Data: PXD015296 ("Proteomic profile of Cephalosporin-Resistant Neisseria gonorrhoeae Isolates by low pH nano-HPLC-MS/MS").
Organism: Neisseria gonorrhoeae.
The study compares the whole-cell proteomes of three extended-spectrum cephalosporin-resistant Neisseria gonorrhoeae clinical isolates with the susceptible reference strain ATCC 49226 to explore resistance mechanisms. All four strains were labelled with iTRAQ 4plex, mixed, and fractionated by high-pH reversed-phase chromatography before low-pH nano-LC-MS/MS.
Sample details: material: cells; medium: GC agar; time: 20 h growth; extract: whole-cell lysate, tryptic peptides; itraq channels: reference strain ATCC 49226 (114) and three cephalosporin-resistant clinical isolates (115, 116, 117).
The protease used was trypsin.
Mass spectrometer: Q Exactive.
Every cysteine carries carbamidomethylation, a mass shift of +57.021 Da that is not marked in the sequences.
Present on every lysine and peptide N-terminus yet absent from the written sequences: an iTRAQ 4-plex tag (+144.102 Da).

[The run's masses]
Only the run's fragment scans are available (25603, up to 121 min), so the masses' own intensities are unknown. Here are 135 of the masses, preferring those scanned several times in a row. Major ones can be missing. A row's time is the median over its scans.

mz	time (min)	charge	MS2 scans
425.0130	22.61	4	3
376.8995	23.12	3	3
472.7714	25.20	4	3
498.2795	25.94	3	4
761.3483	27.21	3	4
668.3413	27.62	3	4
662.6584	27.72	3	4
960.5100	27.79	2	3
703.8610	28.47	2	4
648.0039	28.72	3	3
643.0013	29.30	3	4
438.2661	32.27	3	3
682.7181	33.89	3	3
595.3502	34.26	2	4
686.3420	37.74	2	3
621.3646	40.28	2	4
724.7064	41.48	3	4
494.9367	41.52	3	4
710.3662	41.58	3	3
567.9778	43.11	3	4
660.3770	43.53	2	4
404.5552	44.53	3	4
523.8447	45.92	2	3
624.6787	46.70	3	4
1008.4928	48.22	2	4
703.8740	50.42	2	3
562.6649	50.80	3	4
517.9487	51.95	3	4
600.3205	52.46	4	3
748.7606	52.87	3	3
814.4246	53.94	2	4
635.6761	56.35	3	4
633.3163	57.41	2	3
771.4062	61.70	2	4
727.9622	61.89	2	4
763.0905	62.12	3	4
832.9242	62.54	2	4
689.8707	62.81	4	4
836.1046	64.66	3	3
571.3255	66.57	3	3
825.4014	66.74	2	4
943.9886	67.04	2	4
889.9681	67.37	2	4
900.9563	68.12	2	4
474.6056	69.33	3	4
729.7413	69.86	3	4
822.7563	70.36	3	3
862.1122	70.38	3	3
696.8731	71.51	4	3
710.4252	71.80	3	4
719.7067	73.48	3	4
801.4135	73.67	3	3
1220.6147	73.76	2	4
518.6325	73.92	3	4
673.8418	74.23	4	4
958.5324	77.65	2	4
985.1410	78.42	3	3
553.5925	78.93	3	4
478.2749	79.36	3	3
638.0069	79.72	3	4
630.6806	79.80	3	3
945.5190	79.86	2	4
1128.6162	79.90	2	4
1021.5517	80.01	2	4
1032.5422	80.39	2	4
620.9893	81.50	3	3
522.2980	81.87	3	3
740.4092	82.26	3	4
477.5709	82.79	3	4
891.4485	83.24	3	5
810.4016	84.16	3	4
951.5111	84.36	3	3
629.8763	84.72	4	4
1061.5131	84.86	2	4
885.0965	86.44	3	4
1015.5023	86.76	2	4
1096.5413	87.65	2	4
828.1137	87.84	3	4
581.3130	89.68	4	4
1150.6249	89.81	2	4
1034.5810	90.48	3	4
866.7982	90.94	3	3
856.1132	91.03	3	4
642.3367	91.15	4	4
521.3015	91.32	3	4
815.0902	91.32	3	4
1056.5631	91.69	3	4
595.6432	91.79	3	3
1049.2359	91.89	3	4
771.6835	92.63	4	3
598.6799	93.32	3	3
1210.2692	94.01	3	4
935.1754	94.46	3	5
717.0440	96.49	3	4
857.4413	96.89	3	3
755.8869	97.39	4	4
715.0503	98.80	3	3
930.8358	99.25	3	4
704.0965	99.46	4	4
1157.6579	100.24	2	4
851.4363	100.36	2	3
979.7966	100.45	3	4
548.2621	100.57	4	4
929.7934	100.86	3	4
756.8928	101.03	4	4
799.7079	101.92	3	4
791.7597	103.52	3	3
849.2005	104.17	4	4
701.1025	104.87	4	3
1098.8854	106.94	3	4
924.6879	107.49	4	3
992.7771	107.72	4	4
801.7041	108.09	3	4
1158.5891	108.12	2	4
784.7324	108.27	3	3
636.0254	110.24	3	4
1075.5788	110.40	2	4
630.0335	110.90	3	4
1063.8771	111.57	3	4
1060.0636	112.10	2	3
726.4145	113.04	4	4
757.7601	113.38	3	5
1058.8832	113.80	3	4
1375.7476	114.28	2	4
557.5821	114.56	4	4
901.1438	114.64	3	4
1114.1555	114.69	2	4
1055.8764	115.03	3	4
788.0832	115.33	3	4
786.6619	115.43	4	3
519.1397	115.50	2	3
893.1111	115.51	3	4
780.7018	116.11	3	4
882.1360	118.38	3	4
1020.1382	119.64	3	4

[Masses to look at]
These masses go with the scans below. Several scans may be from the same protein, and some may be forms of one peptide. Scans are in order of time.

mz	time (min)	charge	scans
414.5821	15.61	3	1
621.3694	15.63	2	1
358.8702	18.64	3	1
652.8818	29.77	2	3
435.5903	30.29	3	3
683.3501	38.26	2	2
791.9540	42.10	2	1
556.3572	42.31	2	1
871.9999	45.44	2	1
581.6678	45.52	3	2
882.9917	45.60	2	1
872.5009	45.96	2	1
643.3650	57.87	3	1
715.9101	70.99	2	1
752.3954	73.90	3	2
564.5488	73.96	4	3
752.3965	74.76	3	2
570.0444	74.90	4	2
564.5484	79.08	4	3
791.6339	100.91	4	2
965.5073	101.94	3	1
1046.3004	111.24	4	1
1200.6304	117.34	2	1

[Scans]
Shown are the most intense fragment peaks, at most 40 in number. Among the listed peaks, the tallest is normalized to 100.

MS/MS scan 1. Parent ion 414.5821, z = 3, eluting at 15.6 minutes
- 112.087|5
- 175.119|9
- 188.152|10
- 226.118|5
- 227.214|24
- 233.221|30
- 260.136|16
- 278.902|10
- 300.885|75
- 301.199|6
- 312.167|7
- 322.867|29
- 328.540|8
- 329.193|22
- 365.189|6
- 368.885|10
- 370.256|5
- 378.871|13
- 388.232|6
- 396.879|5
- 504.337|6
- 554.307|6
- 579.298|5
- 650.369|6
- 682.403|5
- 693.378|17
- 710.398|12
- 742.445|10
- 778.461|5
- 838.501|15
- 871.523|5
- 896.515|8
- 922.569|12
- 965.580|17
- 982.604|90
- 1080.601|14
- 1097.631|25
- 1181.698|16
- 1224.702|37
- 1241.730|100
Best hit: DKPQRPGR (prob. 99%)
Source protein: Integration host factor subunit alpha (ihfA, Q9F297)
Marked peaks:
imm. R-NH3: 112.087
y1: 175.119
b1: 260.136
y3-NH3: 312.167
y3: 329.193
a2: 504.337
y6-NH3: 693.378
b5-NH3: 896.515
y7-NH3: 965.580
y7: 982.604
prec: 1241.730

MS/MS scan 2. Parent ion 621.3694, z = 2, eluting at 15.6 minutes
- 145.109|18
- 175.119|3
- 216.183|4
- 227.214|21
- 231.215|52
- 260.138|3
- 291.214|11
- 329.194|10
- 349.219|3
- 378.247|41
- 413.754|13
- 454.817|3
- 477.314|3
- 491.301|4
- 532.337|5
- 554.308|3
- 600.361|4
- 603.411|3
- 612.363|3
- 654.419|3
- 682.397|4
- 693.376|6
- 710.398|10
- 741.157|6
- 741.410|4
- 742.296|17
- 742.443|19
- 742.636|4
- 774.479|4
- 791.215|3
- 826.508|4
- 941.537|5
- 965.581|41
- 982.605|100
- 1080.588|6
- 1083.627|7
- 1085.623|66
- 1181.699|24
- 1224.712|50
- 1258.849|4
The same neutral mass as scan 1, at another charge and at about the same time. Recurring here: that scan's b1, y1, y3 and y7.
Best hit: DKPQRPGR (prob. 85%)
Source protein: Integration host factor subunit alpha (ihfA, Q9F297)
Marked peaks:
intact tag: 145.109
y1: 175.119
b1: 260.138
y3: 329.194
b2: 532.337
prec-H2O 2+: 612.363
internal KPQR: 654.419
y6-NH3: 693.376
y6: 710.398
y7-NH3: 965.581
y7: 982.605

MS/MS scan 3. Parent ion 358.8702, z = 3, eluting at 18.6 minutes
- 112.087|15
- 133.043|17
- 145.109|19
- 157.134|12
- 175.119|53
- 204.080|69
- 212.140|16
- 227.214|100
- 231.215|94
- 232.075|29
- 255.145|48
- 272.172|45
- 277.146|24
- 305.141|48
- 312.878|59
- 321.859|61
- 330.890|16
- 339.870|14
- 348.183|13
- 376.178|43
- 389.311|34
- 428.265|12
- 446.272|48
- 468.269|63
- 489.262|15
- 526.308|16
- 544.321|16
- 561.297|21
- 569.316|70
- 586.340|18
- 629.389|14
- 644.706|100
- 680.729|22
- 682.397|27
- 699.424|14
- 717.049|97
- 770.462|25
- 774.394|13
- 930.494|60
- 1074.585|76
Best hit: CALTGRPR (prob. 99%)
Source protein: Small ribosomal subunit protein uS14 (rpsN, Q5F5U0)
Marked peaks:
imm. R-NH3: 112.087
imm. C(cam): 133.043
intact tag: 145.109
y1: 175.119
y2-NH3: 255.145
y2: 272.172
a1: 277.146
b1: 305.141
a2: 348.183
b2: 376.178
y3: 428.265
y4-NH3: 468.269
b3: 489.262
y5-NH3: 569.316
y5: 586.340
y6-NH3: 682.397
y6: 699.424
y7: 770.462

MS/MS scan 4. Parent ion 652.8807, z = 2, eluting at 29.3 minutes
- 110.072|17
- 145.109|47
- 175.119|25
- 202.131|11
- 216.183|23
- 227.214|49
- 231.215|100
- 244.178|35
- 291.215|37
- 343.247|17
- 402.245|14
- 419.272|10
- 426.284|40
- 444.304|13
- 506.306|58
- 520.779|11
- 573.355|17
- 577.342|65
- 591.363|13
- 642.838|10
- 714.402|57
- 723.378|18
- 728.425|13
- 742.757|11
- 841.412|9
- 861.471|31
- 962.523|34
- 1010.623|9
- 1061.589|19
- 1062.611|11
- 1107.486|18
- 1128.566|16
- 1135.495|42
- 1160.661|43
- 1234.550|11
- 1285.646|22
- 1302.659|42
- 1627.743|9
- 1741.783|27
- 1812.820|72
Best hit: VVTFHASQK (prob. 99%)
Source protein: Integration host factor subunit alpha (ihfA, Q9F297)
Marked peaks:
imm. H: 110.072
intact tag: 145.109
a1: 216.183
b1: 244.178
y1: 291.215
b2: 343.247
y2-NH3: 402.245
y2: 419.272
b3-H2O: 426.284
y3: 506.306
b4-H2O: 573.355
y4: 577.342
b4: 591.363
y5: 714.402
b5: 728.425
y6: 861.471
y7: 962.523
y8: 1061.589

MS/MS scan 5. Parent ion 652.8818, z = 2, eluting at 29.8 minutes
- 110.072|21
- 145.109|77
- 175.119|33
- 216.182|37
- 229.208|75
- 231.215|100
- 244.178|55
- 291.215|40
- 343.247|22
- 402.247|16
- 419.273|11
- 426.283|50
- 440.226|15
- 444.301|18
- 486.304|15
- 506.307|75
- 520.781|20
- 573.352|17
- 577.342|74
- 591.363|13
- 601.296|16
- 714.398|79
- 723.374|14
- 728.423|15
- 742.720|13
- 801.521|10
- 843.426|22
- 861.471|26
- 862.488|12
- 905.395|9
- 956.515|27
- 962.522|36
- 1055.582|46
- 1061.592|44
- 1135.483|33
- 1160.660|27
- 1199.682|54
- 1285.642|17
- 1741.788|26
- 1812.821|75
The same precursor as scan 4. Shared peaks include that scan's y1, y2, y3, y4, y5, y6, y7 and y8.
Best hit: VVTFHASQK (prob. 99%)
Source protein: Integration host factor subunit alpha (ihfA, Q9F297)
Marked peaks:
imm. H: 110.072
intact tag: 145.109
a1: 216.182
b1: 244.178
y1: 291.215
b2: 343.247
y2-NH3: 402.247
y2: 419.273
b3-H2O: 426.283
y3: 506.307
b4-H2O: 573.352
y4: 577.342
b4: 591.363
y5: 714.398
b5: 728.423
y6: 861.471
y7: 962.522
y8: 1061.592

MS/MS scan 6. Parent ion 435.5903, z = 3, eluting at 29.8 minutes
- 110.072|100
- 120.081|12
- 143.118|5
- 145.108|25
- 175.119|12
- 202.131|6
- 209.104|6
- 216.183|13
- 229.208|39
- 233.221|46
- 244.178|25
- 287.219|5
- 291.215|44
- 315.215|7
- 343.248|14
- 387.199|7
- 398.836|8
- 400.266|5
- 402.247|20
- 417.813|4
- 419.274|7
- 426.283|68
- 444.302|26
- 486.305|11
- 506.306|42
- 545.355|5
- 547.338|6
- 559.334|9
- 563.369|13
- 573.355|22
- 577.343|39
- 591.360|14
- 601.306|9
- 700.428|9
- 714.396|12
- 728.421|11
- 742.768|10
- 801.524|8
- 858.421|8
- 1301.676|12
Same neutral mass as scan 5, in a different charge state and at about the same time. The peaks in common include that scan's b2, b4, b5, y1, y2, y3, y4 and y5.
Best hit: VVTFHASQK (prob. 99%)
Source protein: Integration host factor subunit alpha (ihfA, Q9F297)
Marked peaks:
imm. H: 110.072
imm. F: 120.081
intact tag: 145.108
internal HA: 209.104
a1: 216.183
b1: 244.178
y1: 291.215
b2: 343.248
y2-NH3: 402.247
y2: 419.274
b3-H2O: 426.283
y3: 506.306
y4-H2O: 559.334
a4: 563.369
b4-H2O: 573.355
y4: 577.343
b4: 591.360
a5: 700.428
y5: 714.396
b5: 728.421

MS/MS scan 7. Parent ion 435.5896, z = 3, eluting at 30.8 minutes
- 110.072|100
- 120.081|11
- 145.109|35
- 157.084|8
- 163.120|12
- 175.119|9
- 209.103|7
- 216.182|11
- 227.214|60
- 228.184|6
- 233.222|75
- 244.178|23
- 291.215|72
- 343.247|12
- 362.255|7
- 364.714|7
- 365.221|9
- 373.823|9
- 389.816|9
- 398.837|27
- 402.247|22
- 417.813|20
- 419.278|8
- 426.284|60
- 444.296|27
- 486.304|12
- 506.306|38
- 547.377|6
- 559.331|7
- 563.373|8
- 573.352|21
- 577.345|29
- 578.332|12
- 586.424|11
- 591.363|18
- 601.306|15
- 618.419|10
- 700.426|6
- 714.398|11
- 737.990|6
The same neutral mass as scan 4, at another charge, but 2 min later. The peaks in common include scan 4's b1, b2, b4, y1, y2, y3, y4 and y5.
Best hit: VVTFHASQK (prob. 99%)
Source protein: Integration host factor subunit alpha (ihfA, Q9F297)
Marked peaks:
imm. H: 110.072
imm. F: 120.081
intact tag: 145.109
internal HA: 209.103
a1: 216.182
b1: 244.178
y1: 291.215
b2: 343.247
b5 2+: 364.714
y2-NH3: 402.247
y2: 419.278
b3-H2O: 426.284
b3: 444.296
y3: 506.306
y4-H2O: 559.331
b4-H2O: 573.352
y4: 577.345
b4: 591.363
y5: 714.398

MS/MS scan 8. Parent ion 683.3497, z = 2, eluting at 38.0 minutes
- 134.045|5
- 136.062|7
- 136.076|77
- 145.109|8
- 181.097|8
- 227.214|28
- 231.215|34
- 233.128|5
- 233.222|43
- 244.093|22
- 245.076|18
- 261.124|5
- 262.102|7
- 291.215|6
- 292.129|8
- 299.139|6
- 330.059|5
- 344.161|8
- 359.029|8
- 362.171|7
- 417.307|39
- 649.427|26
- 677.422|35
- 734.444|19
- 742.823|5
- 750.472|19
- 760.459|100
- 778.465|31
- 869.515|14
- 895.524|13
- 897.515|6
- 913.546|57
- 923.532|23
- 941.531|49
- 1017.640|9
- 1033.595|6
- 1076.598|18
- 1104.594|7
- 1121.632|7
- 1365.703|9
Best hit: KPYTYYQD (prob. 99%)
Source protein: DUF3460 family protein (E8M63_09435, A0A1D3I9W6)
Marked peaks:
y1: 134.045
imm. Y: 136.076
intact tag: 145.109
internal PY-CO: 233.128
y2-H2O: 244.093
y2-NH3: 245.076
internal PY: 261.124
y2: 262.102
internal YQ: 292.129
internal PYT-H2O: 344.161
internal PYT: 362.171
b1: 417.307
a3: 649.427
b3: 677.422
a4: 750.472
b4-H2O: 760.459
b4: 778.465
b5-H2O: 923.532
b5: 941.531
a6: 1076.598
b6: 1104.594

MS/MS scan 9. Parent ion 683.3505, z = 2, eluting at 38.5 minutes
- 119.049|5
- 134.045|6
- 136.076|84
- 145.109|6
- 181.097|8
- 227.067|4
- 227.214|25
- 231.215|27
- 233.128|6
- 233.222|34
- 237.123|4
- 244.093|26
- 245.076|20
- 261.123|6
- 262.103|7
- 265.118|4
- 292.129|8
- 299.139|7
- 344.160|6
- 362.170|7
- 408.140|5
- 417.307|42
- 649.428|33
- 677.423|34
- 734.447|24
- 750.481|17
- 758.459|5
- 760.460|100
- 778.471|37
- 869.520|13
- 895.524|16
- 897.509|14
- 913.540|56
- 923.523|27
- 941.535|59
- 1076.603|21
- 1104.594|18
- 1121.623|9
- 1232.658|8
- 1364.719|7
The same precursor as scan 8. Shared peaks include scan 8's b1, b3, b4, b5, b6, y1 and y2.
Best hit: KPYTYYQD (prob. 99%)
Source protein: DUF3460 family protein (E8M63_09435, A0A1D3I9W6)
Marked peaks:
y1: 134.045
imm. Y: 136.076
intact tag: 145.109
internal PY-CO: 233.128
internal YT-CO: 237.123
y2-H2O: 244.093
y2-NH3: 245.076
internal PY: 261.123
y2: 262.103
internal YT: 265.118
internal YQ: 292.129
internal PYT-H2O: 344.160
internal PYT: 362.170
y3-NH3: 408.140
b1: 417.307
a3: 649.428
b3: 677.423
a4: 750.481
b4-H2O: 760.460
b4: 778.471
a5: 913.540
b5-H2O: 923.523
b5: 941.535
a6: 1076.603
b6: 1104.594
b7: 1232.658

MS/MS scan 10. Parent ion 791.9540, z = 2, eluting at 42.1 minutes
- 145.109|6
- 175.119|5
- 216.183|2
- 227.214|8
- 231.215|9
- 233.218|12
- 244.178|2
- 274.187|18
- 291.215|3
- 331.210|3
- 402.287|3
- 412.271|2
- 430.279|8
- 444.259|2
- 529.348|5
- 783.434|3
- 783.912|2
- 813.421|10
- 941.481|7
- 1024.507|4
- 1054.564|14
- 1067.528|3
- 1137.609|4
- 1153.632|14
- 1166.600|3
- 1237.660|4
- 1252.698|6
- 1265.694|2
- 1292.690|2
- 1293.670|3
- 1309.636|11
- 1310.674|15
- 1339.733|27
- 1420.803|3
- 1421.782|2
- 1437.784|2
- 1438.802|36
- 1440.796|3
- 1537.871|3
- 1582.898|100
Best hit: KQDMLQVVRR with a sodium ion in place of a proton (+21.982 Da) (unlocalised) (prob. 90%)
Source protein: Phosphoenolpyruvate-protein phosphotransferase (ptsP, A0A1D3F6H9)
Marked peaks:
intact tag: 145.109
y1: 175.119
y4: 529.348
prec-NH3 2+: 783.434
b4: 813.421
b6: 1054.564
b7: 1153.632
y9: 1166.600
b8: 1252.698

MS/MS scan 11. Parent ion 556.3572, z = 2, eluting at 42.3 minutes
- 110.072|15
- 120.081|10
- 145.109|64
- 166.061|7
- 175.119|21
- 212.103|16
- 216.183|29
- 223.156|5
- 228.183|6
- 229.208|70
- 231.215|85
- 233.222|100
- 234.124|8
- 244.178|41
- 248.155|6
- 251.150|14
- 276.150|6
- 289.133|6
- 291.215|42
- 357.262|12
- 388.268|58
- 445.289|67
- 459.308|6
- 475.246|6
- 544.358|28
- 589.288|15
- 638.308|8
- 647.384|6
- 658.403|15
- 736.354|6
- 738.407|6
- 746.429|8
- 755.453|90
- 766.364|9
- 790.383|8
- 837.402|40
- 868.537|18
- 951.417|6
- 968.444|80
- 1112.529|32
Best hit: VLPNVGPK (prob. 99%)
Source protein: Recombination protein RecR (recR, Q5F8K5)
Marked peaks:
intact tag: 145.109
a1: 216.183
b1: 244.178
y1: 291.215
b2: 357.262
y2: 388.268
y3: 445.289
y4: 544.358
y5: 658.403
y6: 755.453
y7: 868.537
Looks chimeric with: MAQNFAMR [z=2] - y1 175.119, b3 475.246, b4 589.288, y5 638.308, b5 736.354, y6 766.364, y7 837.402

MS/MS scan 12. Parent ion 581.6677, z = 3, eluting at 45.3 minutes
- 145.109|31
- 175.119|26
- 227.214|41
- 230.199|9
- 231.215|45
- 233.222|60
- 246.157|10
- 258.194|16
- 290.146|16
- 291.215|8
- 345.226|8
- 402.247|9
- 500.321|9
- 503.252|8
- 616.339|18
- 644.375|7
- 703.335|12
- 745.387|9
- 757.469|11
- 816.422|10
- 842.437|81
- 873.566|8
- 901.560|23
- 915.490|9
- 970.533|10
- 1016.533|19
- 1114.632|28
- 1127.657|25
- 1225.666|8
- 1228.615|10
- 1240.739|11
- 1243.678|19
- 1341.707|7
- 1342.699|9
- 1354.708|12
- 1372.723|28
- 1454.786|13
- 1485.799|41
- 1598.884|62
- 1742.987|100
Best hit: LIEEKPELAQER (prob. 99%)
Source protein: DUF3460 family protein (E8M63_09435, A0A1D3I9W6)
Marked peaks:
intact tag: 145.109
y1: 175.119
a1: 230.199
b1: 258.194
internal EK: 402.247
b3: 500.321
y4: 503.252
y5: 616.339
internal IEEK: 644.375
y6: 745.387
y7: 842.437
a5: 873.566
b5: 901.560
y8: 1114.632
b7: 1127.657
y9-H2O: 1225.666
b8: 1240.739
y9: 1243.678
y10-H2O: 1354.708
y10: 1372.723
y11: 1485.799
prec: 1742.987

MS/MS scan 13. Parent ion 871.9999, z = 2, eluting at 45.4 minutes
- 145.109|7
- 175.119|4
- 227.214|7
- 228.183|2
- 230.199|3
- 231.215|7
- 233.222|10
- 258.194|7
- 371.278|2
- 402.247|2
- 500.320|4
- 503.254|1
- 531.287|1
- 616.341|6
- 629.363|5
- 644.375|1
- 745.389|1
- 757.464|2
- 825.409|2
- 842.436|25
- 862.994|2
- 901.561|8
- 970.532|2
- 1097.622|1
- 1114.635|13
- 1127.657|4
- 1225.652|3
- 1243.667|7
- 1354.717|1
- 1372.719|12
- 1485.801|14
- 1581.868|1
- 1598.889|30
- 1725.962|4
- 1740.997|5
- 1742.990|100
Same neutral mass as scan 12, in a different charge state and at about the same time. Shared peaks include scan 12's y4, y5, y6, y7, y8, y9, y10 and y11.
Best hit: LIEEKPELAQER (prob. 99%)
Source protein: DUF3460 family protein (E8M63_09435, A0A1D3I9W6)
Marked peaks:
intact tag: 145.109
y1: 175.119
a1: 230.199
b1: 258.194
b2: 371.278
internal EK: 402.247
b3: 500.320
y4: 503.254
internal EEK: 531.287
y5: 616.341
b4: 629.363
internal IEEK: 644.375
y6: 745.389
y7-NH3: 825.409
y7: 842.436
prec-H2O 2+: 862.994
b5: 901.561
y8: 1114.635
b7: 1127.657
y9: 1243.667
y10-H2O: 1354.717
y10: 1372.719
y11: 1485.801
prec: 1742.990

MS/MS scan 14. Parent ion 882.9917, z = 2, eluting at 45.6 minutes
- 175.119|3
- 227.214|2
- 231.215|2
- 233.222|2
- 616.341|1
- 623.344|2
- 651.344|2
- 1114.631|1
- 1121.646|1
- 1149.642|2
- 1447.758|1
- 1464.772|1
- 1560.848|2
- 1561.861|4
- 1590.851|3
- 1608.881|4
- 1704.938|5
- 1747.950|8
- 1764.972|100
Best hit: LIEEKPELAQER + a sodium ion in place of a proton (+21.982 Da) (site open) (prob. 40%)
Source protein: DUF3460 family protein (E8M63_09435, A0A1D3I9W6), if the peptide is right
Marked peaks:
y1: 175.119
y5: 616.341
b8-NH3 2+: 623.344
b4: 651.344
y8: 1114.631
a7: 1121.646
b7: 1149.642
b11: 1590.851
prec: 1764.972

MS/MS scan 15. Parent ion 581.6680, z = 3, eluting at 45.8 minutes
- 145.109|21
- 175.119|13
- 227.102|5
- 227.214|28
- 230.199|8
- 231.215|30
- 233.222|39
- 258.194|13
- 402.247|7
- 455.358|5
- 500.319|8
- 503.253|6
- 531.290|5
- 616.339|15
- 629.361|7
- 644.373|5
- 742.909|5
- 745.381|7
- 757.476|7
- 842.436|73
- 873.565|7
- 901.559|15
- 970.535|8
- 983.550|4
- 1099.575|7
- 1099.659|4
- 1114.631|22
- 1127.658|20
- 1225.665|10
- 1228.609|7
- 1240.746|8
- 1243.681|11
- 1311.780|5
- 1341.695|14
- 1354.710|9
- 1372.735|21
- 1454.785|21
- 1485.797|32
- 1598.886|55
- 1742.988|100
Same precursor as scan 12. The peaks in common include scan 12's y4, y5, y6, y7, y8, y9, y10 and y11.
Best hit: LIEEKPELAQER (prob. 99%)
Source protein: DUF3460 family protein (E8M63_09435, A0A1D3I9W6)
Marked peaks:
intact tag: 145.109
y1: 175.119
internal PE: 227.102
a1: 230.199
b1: 258.194
internal EK: 402.247
b3: 500.319
y4: 503.253
internal EEK: 531.290
y5: 616.339
b4: 629.361
internal IEEK: 644.373
y6: 745.381
y7: 842.436
a5: 873.565
b5: 901.559
a7: 1099.659
y8: 1114.631
b7: 1127.658
y9-H2O: 1225.665
b8: 1240.746
y9: 1243.681
b9: 1311.780
y10-H2O: 1354.710
y10: 1372.735
y11: 1485.797
prec: 1742.988

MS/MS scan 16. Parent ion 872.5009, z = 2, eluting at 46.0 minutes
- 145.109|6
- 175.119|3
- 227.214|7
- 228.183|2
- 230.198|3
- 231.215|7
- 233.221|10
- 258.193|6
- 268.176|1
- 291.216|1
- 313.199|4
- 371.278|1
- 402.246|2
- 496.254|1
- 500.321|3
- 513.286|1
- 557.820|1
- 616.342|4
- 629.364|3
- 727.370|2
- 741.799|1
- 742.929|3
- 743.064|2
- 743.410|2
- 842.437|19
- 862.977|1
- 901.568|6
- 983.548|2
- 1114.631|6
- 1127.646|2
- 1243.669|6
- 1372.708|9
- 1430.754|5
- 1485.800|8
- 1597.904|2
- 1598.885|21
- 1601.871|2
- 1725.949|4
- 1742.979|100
Best hit: LIEEKPELAQER selected as M+1 (prob. 99%)
Source protein: DUF3460 family protein (E8M63_09435, A0A1D3I9W6)
Marked peaks:
intact tag: 145.109
y1: 175.119
a1: 230.198
b1: 258.193
b2: 371.278
b3: 500.321
y8 2+: 557.820
y5: 616.342
b4: 629.364
y6-H2O: 727.370
y11 2+: 743.410
y7: 842.437
b5: 901.568
y8: 1114.631
b7: 1127.646
y9: 1243.669
y10: 1372.708
y11: 1485.800
prec: 1742.979

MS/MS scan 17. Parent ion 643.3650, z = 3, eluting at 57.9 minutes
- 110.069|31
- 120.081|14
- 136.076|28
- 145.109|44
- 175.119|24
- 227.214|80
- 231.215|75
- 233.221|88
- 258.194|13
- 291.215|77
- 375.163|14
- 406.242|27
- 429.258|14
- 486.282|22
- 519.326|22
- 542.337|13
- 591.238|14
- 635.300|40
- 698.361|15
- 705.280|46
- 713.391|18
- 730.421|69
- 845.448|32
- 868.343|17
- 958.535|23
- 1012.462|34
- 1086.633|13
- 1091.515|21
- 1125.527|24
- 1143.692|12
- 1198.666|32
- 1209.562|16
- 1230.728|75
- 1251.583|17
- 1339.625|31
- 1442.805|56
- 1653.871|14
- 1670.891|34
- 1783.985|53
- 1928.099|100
Best hit: INNPDKIDSLINQR (prob. 99%)
Source protein: Factor H binding protein (E8M63_03365, A0AAX2TT88)
Marked peaks:
intact tag: 145.109
y1: 175.119
b1: 258.194
b3: 486.282
b5: 698.361
y6-NH3: 713.391
y6: 730.421
y7: 845.448
y8: 958.535
b8: 1198.666
y9: 1230.728
y11: 1442.805
y13-NH3: 1653.871
y13: 1670.891

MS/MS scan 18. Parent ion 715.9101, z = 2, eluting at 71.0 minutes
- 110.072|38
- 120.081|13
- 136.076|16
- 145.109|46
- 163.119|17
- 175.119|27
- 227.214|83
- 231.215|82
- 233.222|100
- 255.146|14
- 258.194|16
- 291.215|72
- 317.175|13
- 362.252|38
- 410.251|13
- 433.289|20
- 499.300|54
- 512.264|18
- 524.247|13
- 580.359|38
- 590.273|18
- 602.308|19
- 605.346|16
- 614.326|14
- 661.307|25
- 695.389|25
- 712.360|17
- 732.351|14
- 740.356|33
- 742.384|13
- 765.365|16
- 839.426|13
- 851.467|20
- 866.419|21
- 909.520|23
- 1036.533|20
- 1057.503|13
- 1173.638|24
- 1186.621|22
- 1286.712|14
Best hit: LTYTIDFAAK (prob. 99%)
Source protein: Factor H binding protein (E8M63_03365, A0AAX2TT88)
Marked peaks:
imm. F: 120.081
imm. Y: 136.076
intact tag: 145.109
b1: 258.194
y1: 291.215
y2: 362.252
y3: 433.289
y4: 580.359
b4-H2O: 605.346
y5: 695.389
b6: 851.467
y7: 909.520
y9: 1173.638

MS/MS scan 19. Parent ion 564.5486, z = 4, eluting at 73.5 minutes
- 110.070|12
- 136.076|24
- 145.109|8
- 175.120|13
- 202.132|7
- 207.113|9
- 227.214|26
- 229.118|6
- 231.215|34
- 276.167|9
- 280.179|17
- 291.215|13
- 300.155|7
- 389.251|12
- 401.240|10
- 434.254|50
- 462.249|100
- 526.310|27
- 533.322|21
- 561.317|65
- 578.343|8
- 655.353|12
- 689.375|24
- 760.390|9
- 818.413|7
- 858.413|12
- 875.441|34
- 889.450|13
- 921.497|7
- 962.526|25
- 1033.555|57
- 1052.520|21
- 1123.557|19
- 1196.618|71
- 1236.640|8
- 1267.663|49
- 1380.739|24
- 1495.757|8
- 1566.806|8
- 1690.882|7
Best hit: MENHLAGLWIAGEVSNLTR (prob. 90%)
Source protein: Exodeoxyribonuclease VII large subunit (xseA_2, A0A378VXB6)
Marked peaks:
imm. H: 110.070
intact tag: 145.109
y1: 175.120
y2: 276.167
y3: 389.251
b10 2+: 655.353
y8: 875.441
b9: 1196.618
b11: 1380.739
b13: 1566.806

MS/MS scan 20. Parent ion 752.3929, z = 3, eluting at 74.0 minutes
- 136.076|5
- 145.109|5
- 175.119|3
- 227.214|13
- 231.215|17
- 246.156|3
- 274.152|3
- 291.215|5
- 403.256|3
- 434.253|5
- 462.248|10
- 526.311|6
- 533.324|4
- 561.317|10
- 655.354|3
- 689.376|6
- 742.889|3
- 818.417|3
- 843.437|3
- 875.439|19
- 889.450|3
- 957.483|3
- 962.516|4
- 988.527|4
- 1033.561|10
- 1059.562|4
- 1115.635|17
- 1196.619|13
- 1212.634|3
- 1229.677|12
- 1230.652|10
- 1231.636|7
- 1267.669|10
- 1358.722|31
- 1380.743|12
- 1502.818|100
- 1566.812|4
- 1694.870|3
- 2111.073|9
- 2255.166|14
The same neutral mass as scan 19, in a different charge state. Shared peaks include scan 19's b9, b10 2+, b11, b13 and y1.
Best hit: MENHLAGLWIAGEVSNLTR (prob. 90%)
Source protein: Exodeoxyribonuclease VII large subunit (xseA_2, A0A378VXB6)
Marked peaks:
y1: 175.119
b10 2+: 655.354
y10: 1059.562
b9: 1196.619
y12: 1358.722
b11: 1380.743
b13: 1566.812

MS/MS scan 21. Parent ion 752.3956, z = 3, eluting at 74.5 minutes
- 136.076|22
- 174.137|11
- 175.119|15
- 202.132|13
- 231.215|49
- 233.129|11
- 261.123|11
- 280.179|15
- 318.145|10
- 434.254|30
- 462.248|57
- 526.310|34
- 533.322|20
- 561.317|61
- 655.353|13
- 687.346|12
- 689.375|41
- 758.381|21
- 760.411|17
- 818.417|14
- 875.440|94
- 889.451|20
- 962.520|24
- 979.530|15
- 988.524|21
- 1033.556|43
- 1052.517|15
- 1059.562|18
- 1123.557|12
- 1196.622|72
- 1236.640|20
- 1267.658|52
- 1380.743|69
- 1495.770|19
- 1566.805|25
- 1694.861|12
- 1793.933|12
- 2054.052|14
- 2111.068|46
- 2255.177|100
The same neutral mass as scan 19, in a different charge state. Recurring here: that scan's b9, b10 2+, b11, b13 and y1.
Best hit: MENHLAGLWIAGEVSNLTR (prob. 90%)
Source protein: Exodeoxyribonuclease VII large subunit (xseA_2, A0A378VXB6)
Marked peaks:
y1: 175.119
b10 2+: 655.353
y10: 1059.562
b9: 1196.622
b11: 1380.743
b13: 1566.805

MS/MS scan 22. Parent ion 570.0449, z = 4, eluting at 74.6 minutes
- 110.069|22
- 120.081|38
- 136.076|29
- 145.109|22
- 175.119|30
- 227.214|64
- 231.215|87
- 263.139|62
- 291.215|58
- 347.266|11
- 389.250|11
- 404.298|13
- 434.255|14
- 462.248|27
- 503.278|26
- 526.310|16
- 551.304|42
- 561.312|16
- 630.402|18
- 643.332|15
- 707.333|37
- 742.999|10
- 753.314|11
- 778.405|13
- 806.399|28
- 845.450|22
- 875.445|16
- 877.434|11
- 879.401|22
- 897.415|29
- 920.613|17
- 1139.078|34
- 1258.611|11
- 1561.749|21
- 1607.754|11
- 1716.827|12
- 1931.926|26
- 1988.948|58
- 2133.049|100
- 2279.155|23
Best hit: unknown

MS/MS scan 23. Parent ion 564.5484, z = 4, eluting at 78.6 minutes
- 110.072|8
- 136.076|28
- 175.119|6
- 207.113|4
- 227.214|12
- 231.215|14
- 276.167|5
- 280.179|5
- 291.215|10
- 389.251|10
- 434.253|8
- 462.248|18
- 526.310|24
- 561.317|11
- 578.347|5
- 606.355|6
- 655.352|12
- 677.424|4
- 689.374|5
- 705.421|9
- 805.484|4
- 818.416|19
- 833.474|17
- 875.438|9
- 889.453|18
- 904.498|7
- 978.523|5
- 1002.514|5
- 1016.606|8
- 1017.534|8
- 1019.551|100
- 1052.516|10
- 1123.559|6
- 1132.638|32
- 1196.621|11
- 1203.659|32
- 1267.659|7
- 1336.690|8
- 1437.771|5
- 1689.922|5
Same neutral mass as scan 21, in a different charge state, but 4 min later. Shared peaks include scan 21's b9, b10 2+ and y1.
Best hit: MENHLAGLWIAGEVSNLTR (prob. 90%)
Source protein: Exodeoxyribonuclease VII large subunit (xseA_2, A0A378VXB6)
Marked peaks:
imm. H: 110.072
y1: 175.119
y2: 276.167
y3: 389.251
b10 2+: 655.352
b9: 1196.621
b12: 1437.771

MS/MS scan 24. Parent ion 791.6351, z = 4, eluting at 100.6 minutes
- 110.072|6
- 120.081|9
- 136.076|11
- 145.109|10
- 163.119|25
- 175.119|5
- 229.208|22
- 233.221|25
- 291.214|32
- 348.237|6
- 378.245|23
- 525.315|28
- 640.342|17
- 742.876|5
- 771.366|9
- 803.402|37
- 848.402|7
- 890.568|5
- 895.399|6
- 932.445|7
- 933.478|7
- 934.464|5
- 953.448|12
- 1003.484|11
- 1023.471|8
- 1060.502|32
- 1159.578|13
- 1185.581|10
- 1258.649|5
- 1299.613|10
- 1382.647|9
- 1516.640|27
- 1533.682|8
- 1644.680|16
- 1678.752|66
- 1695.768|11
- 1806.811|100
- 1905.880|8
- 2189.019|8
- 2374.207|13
Best hit: unknown

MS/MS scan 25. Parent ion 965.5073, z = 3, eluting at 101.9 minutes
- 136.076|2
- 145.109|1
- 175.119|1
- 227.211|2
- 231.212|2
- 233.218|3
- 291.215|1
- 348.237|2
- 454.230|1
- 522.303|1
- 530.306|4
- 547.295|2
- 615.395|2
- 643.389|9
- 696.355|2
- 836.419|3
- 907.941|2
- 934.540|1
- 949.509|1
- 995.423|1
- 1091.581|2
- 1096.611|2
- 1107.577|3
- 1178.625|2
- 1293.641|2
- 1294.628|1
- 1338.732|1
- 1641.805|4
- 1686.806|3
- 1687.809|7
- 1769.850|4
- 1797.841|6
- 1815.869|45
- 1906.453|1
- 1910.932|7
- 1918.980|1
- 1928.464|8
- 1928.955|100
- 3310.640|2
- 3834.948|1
Best hit: LSQGIPLGGELEYVDAGTLAQAVYER selected as M+1 (prob. 90%)
Source protein: Recombination protein RecR (recR, Q5F8K5)
Marked peaks:
imm. Y: 136.076
intact tag: 145.109
y1: 175.119
b4: 530.306
a5: 615.395
b5: 643.389
y7: 836.419
y8: 949.509
b10: 1096.611
y10: 1107.577
y11: 1178.625
y12: 1293.641
b12: 1338.732

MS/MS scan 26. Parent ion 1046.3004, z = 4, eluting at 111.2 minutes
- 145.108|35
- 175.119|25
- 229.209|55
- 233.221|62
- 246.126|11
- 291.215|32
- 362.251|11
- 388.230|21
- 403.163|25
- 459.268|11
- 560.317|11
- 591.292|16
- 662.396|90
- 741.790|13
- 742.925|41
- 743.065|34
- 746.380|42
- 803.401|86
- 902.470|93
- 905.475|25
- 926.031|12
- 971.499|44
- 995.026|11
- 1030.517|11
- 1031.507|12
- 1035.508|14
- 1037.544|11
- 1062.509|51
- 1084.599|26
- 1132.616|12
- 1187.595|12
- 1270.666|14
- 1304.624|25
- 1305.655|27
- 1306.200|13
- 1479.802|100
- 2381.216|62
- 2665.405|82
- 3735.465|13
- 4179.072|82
Best hit: TAAATADGVCIELVGNIESAEDVKPLHNLGADGIGLFR (prob. 90%)
Source protein: Phosphoenolpyruvate-protein phosphotransferase (ptsP, A0A1D3F6H9)
Marked peaks:
intact tag: 145.108
y1: 175.119
b3: 388.230
internal CIE: 403.163
b4: 459.268
b5: 560.317
y6: 662.396
b7: 746.380
b8: 803.401
b9: 902.470
y9: 905.475
y16 2+: 926.031
b10: 1062.509
y11: 1132.616
b12: 1304.624
y14: 1479.802

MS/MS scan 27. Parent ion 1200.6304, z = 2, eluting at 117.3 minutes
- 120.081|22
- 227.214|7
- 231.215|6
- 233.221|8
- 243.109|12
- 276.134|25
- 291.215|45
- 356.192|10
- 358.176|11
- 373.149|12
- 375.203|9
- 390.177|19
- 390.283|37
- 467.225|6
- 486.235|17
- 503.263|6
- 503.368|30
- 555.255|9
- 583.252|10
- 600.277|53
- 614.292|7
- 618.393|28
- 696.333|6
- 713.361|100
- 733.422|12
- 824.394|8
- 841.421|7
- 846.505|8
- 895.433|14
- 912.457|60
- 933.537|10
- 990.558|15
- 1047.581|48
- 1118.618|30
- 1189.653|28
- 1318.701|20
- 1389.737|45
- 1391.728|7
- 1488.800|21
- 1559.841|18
Best hit: no confident match

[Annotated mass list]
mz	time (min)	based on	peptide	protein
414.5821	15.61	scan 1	DKPQRPGR	ihfA
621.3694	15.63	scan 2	DKPQRPGR	ihfA
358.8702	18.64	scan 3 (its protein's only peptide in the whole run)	CALTGRPR	rpsN (rests on one peptide)
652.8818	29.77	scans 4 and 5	VVTFHASQK	ihfA
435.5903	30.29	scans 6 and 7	VVTFHASQK	ihfA
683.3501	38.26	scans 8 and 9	KPYTYYQD	DUF3460 family protein (A0A1D3I9W6)
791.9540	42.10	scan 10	KQDMLQVVRR and a sodium ion in place of a proton (+21.982 Da), position not fixed by the fragments	ptsP
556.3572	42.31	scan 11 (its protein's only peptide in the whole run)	VLPNVGPK	recR (rests on one peptide)
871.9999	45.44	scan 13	LIEEKPELAQER	DUF3460 family protein (A0A1D3I9W6)
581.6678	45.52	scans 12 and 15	LIEEKPELAQER	DUF3460 family protein (A0A1D3I9W6)
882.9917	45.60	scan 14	LIEEKPELAQER, carrying a sodium ion in place of a proton (+21.982 Da) at an undetermined site (only a guess)	DUF3460 family protein (A0A1D3I9W6), if the peptide is right
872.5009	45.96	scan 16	LIEEKPELAQER selected as M+1	DUF3460 family protein (A0A1D3I9W6)
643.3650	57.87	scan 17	INNPDKIDSLINQR	Factor H binding protein (A0AAX2TT88)
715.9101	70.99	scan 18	LTYTIDFAAK	Factor H binding protein (A0AAX2TT88)
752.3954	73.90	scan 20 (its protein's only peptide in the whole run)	MENHLAGLWIAGEVSNLTR	Exodeoxyribonuclease VII large subunit (A0A378VXB6) (rests on one peptide)
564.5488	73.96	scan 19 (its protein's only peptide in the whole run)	MENHLAGLWIAGEVSNLTR	Exodeoxyribonuclease VII large subunit (A0A378VXB6) (rests on one peptide)
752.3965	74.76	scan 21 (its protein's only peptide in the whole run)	MENHLAGLWIAGEVSNLTR	Exodeoxyribonuclease VII large subunit (A0A378VXB6) (rests on one peptide)
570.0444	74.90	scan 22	no label	-
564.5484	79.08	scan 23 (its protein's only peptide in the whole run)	MENHLAGLWIAGEVSNLTR	Exodeoxyribonuclease VII large subunit (A0A378VXB6) (rests on one peptide)
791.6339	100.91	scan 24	no label	-
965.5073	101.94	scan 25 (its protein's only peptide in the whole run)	LSQGIPLGGELEYVDAGTLAQAVYER selected as M+1	recR (rests on one peptide)
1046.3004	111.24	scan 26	TAAATADGVCIELVGNIESAEDVKPLHNLGADGIGLFR	ptsP
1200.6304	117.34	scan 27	no label	-

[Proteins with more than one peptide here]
- Scans 1, 2, 4, 5, 6 and 7: 2 peptides of Integration host factor subunit alpha (ihfA, Q9F297). These scans cover residues 57-64 and 79-87 of its 96 residues.
- Scans 8, 9, 12, 13, 15 and 16: 2 peptides of DUF3460 family protein (E8M63_09435, A0A1D3I9W6). These scans cover residues 15-26 and 54-61 of its 61 residues. Scan 14 may belong here too.
- Scans 10 and 26: 2 peptides of Phosphoenolpyruvate-protein phosphotransferase (ptsP, A0A1D3F6H9). These scans cover residues 130-139 and 264-301 of its 591 residues.
- Scans 11 and 25: 2 peptides of Recombination protein RecR (recR, Q5F8K5). These scans cover residues 18-25 and 172-197 of its 205 residues.
- Scans 17 and 18: 2 peptides of Factor H binding protein (E8M63_03365, A0AAX2TT88). These scans cover residues 145-158 and 196-205 of its 285 residues.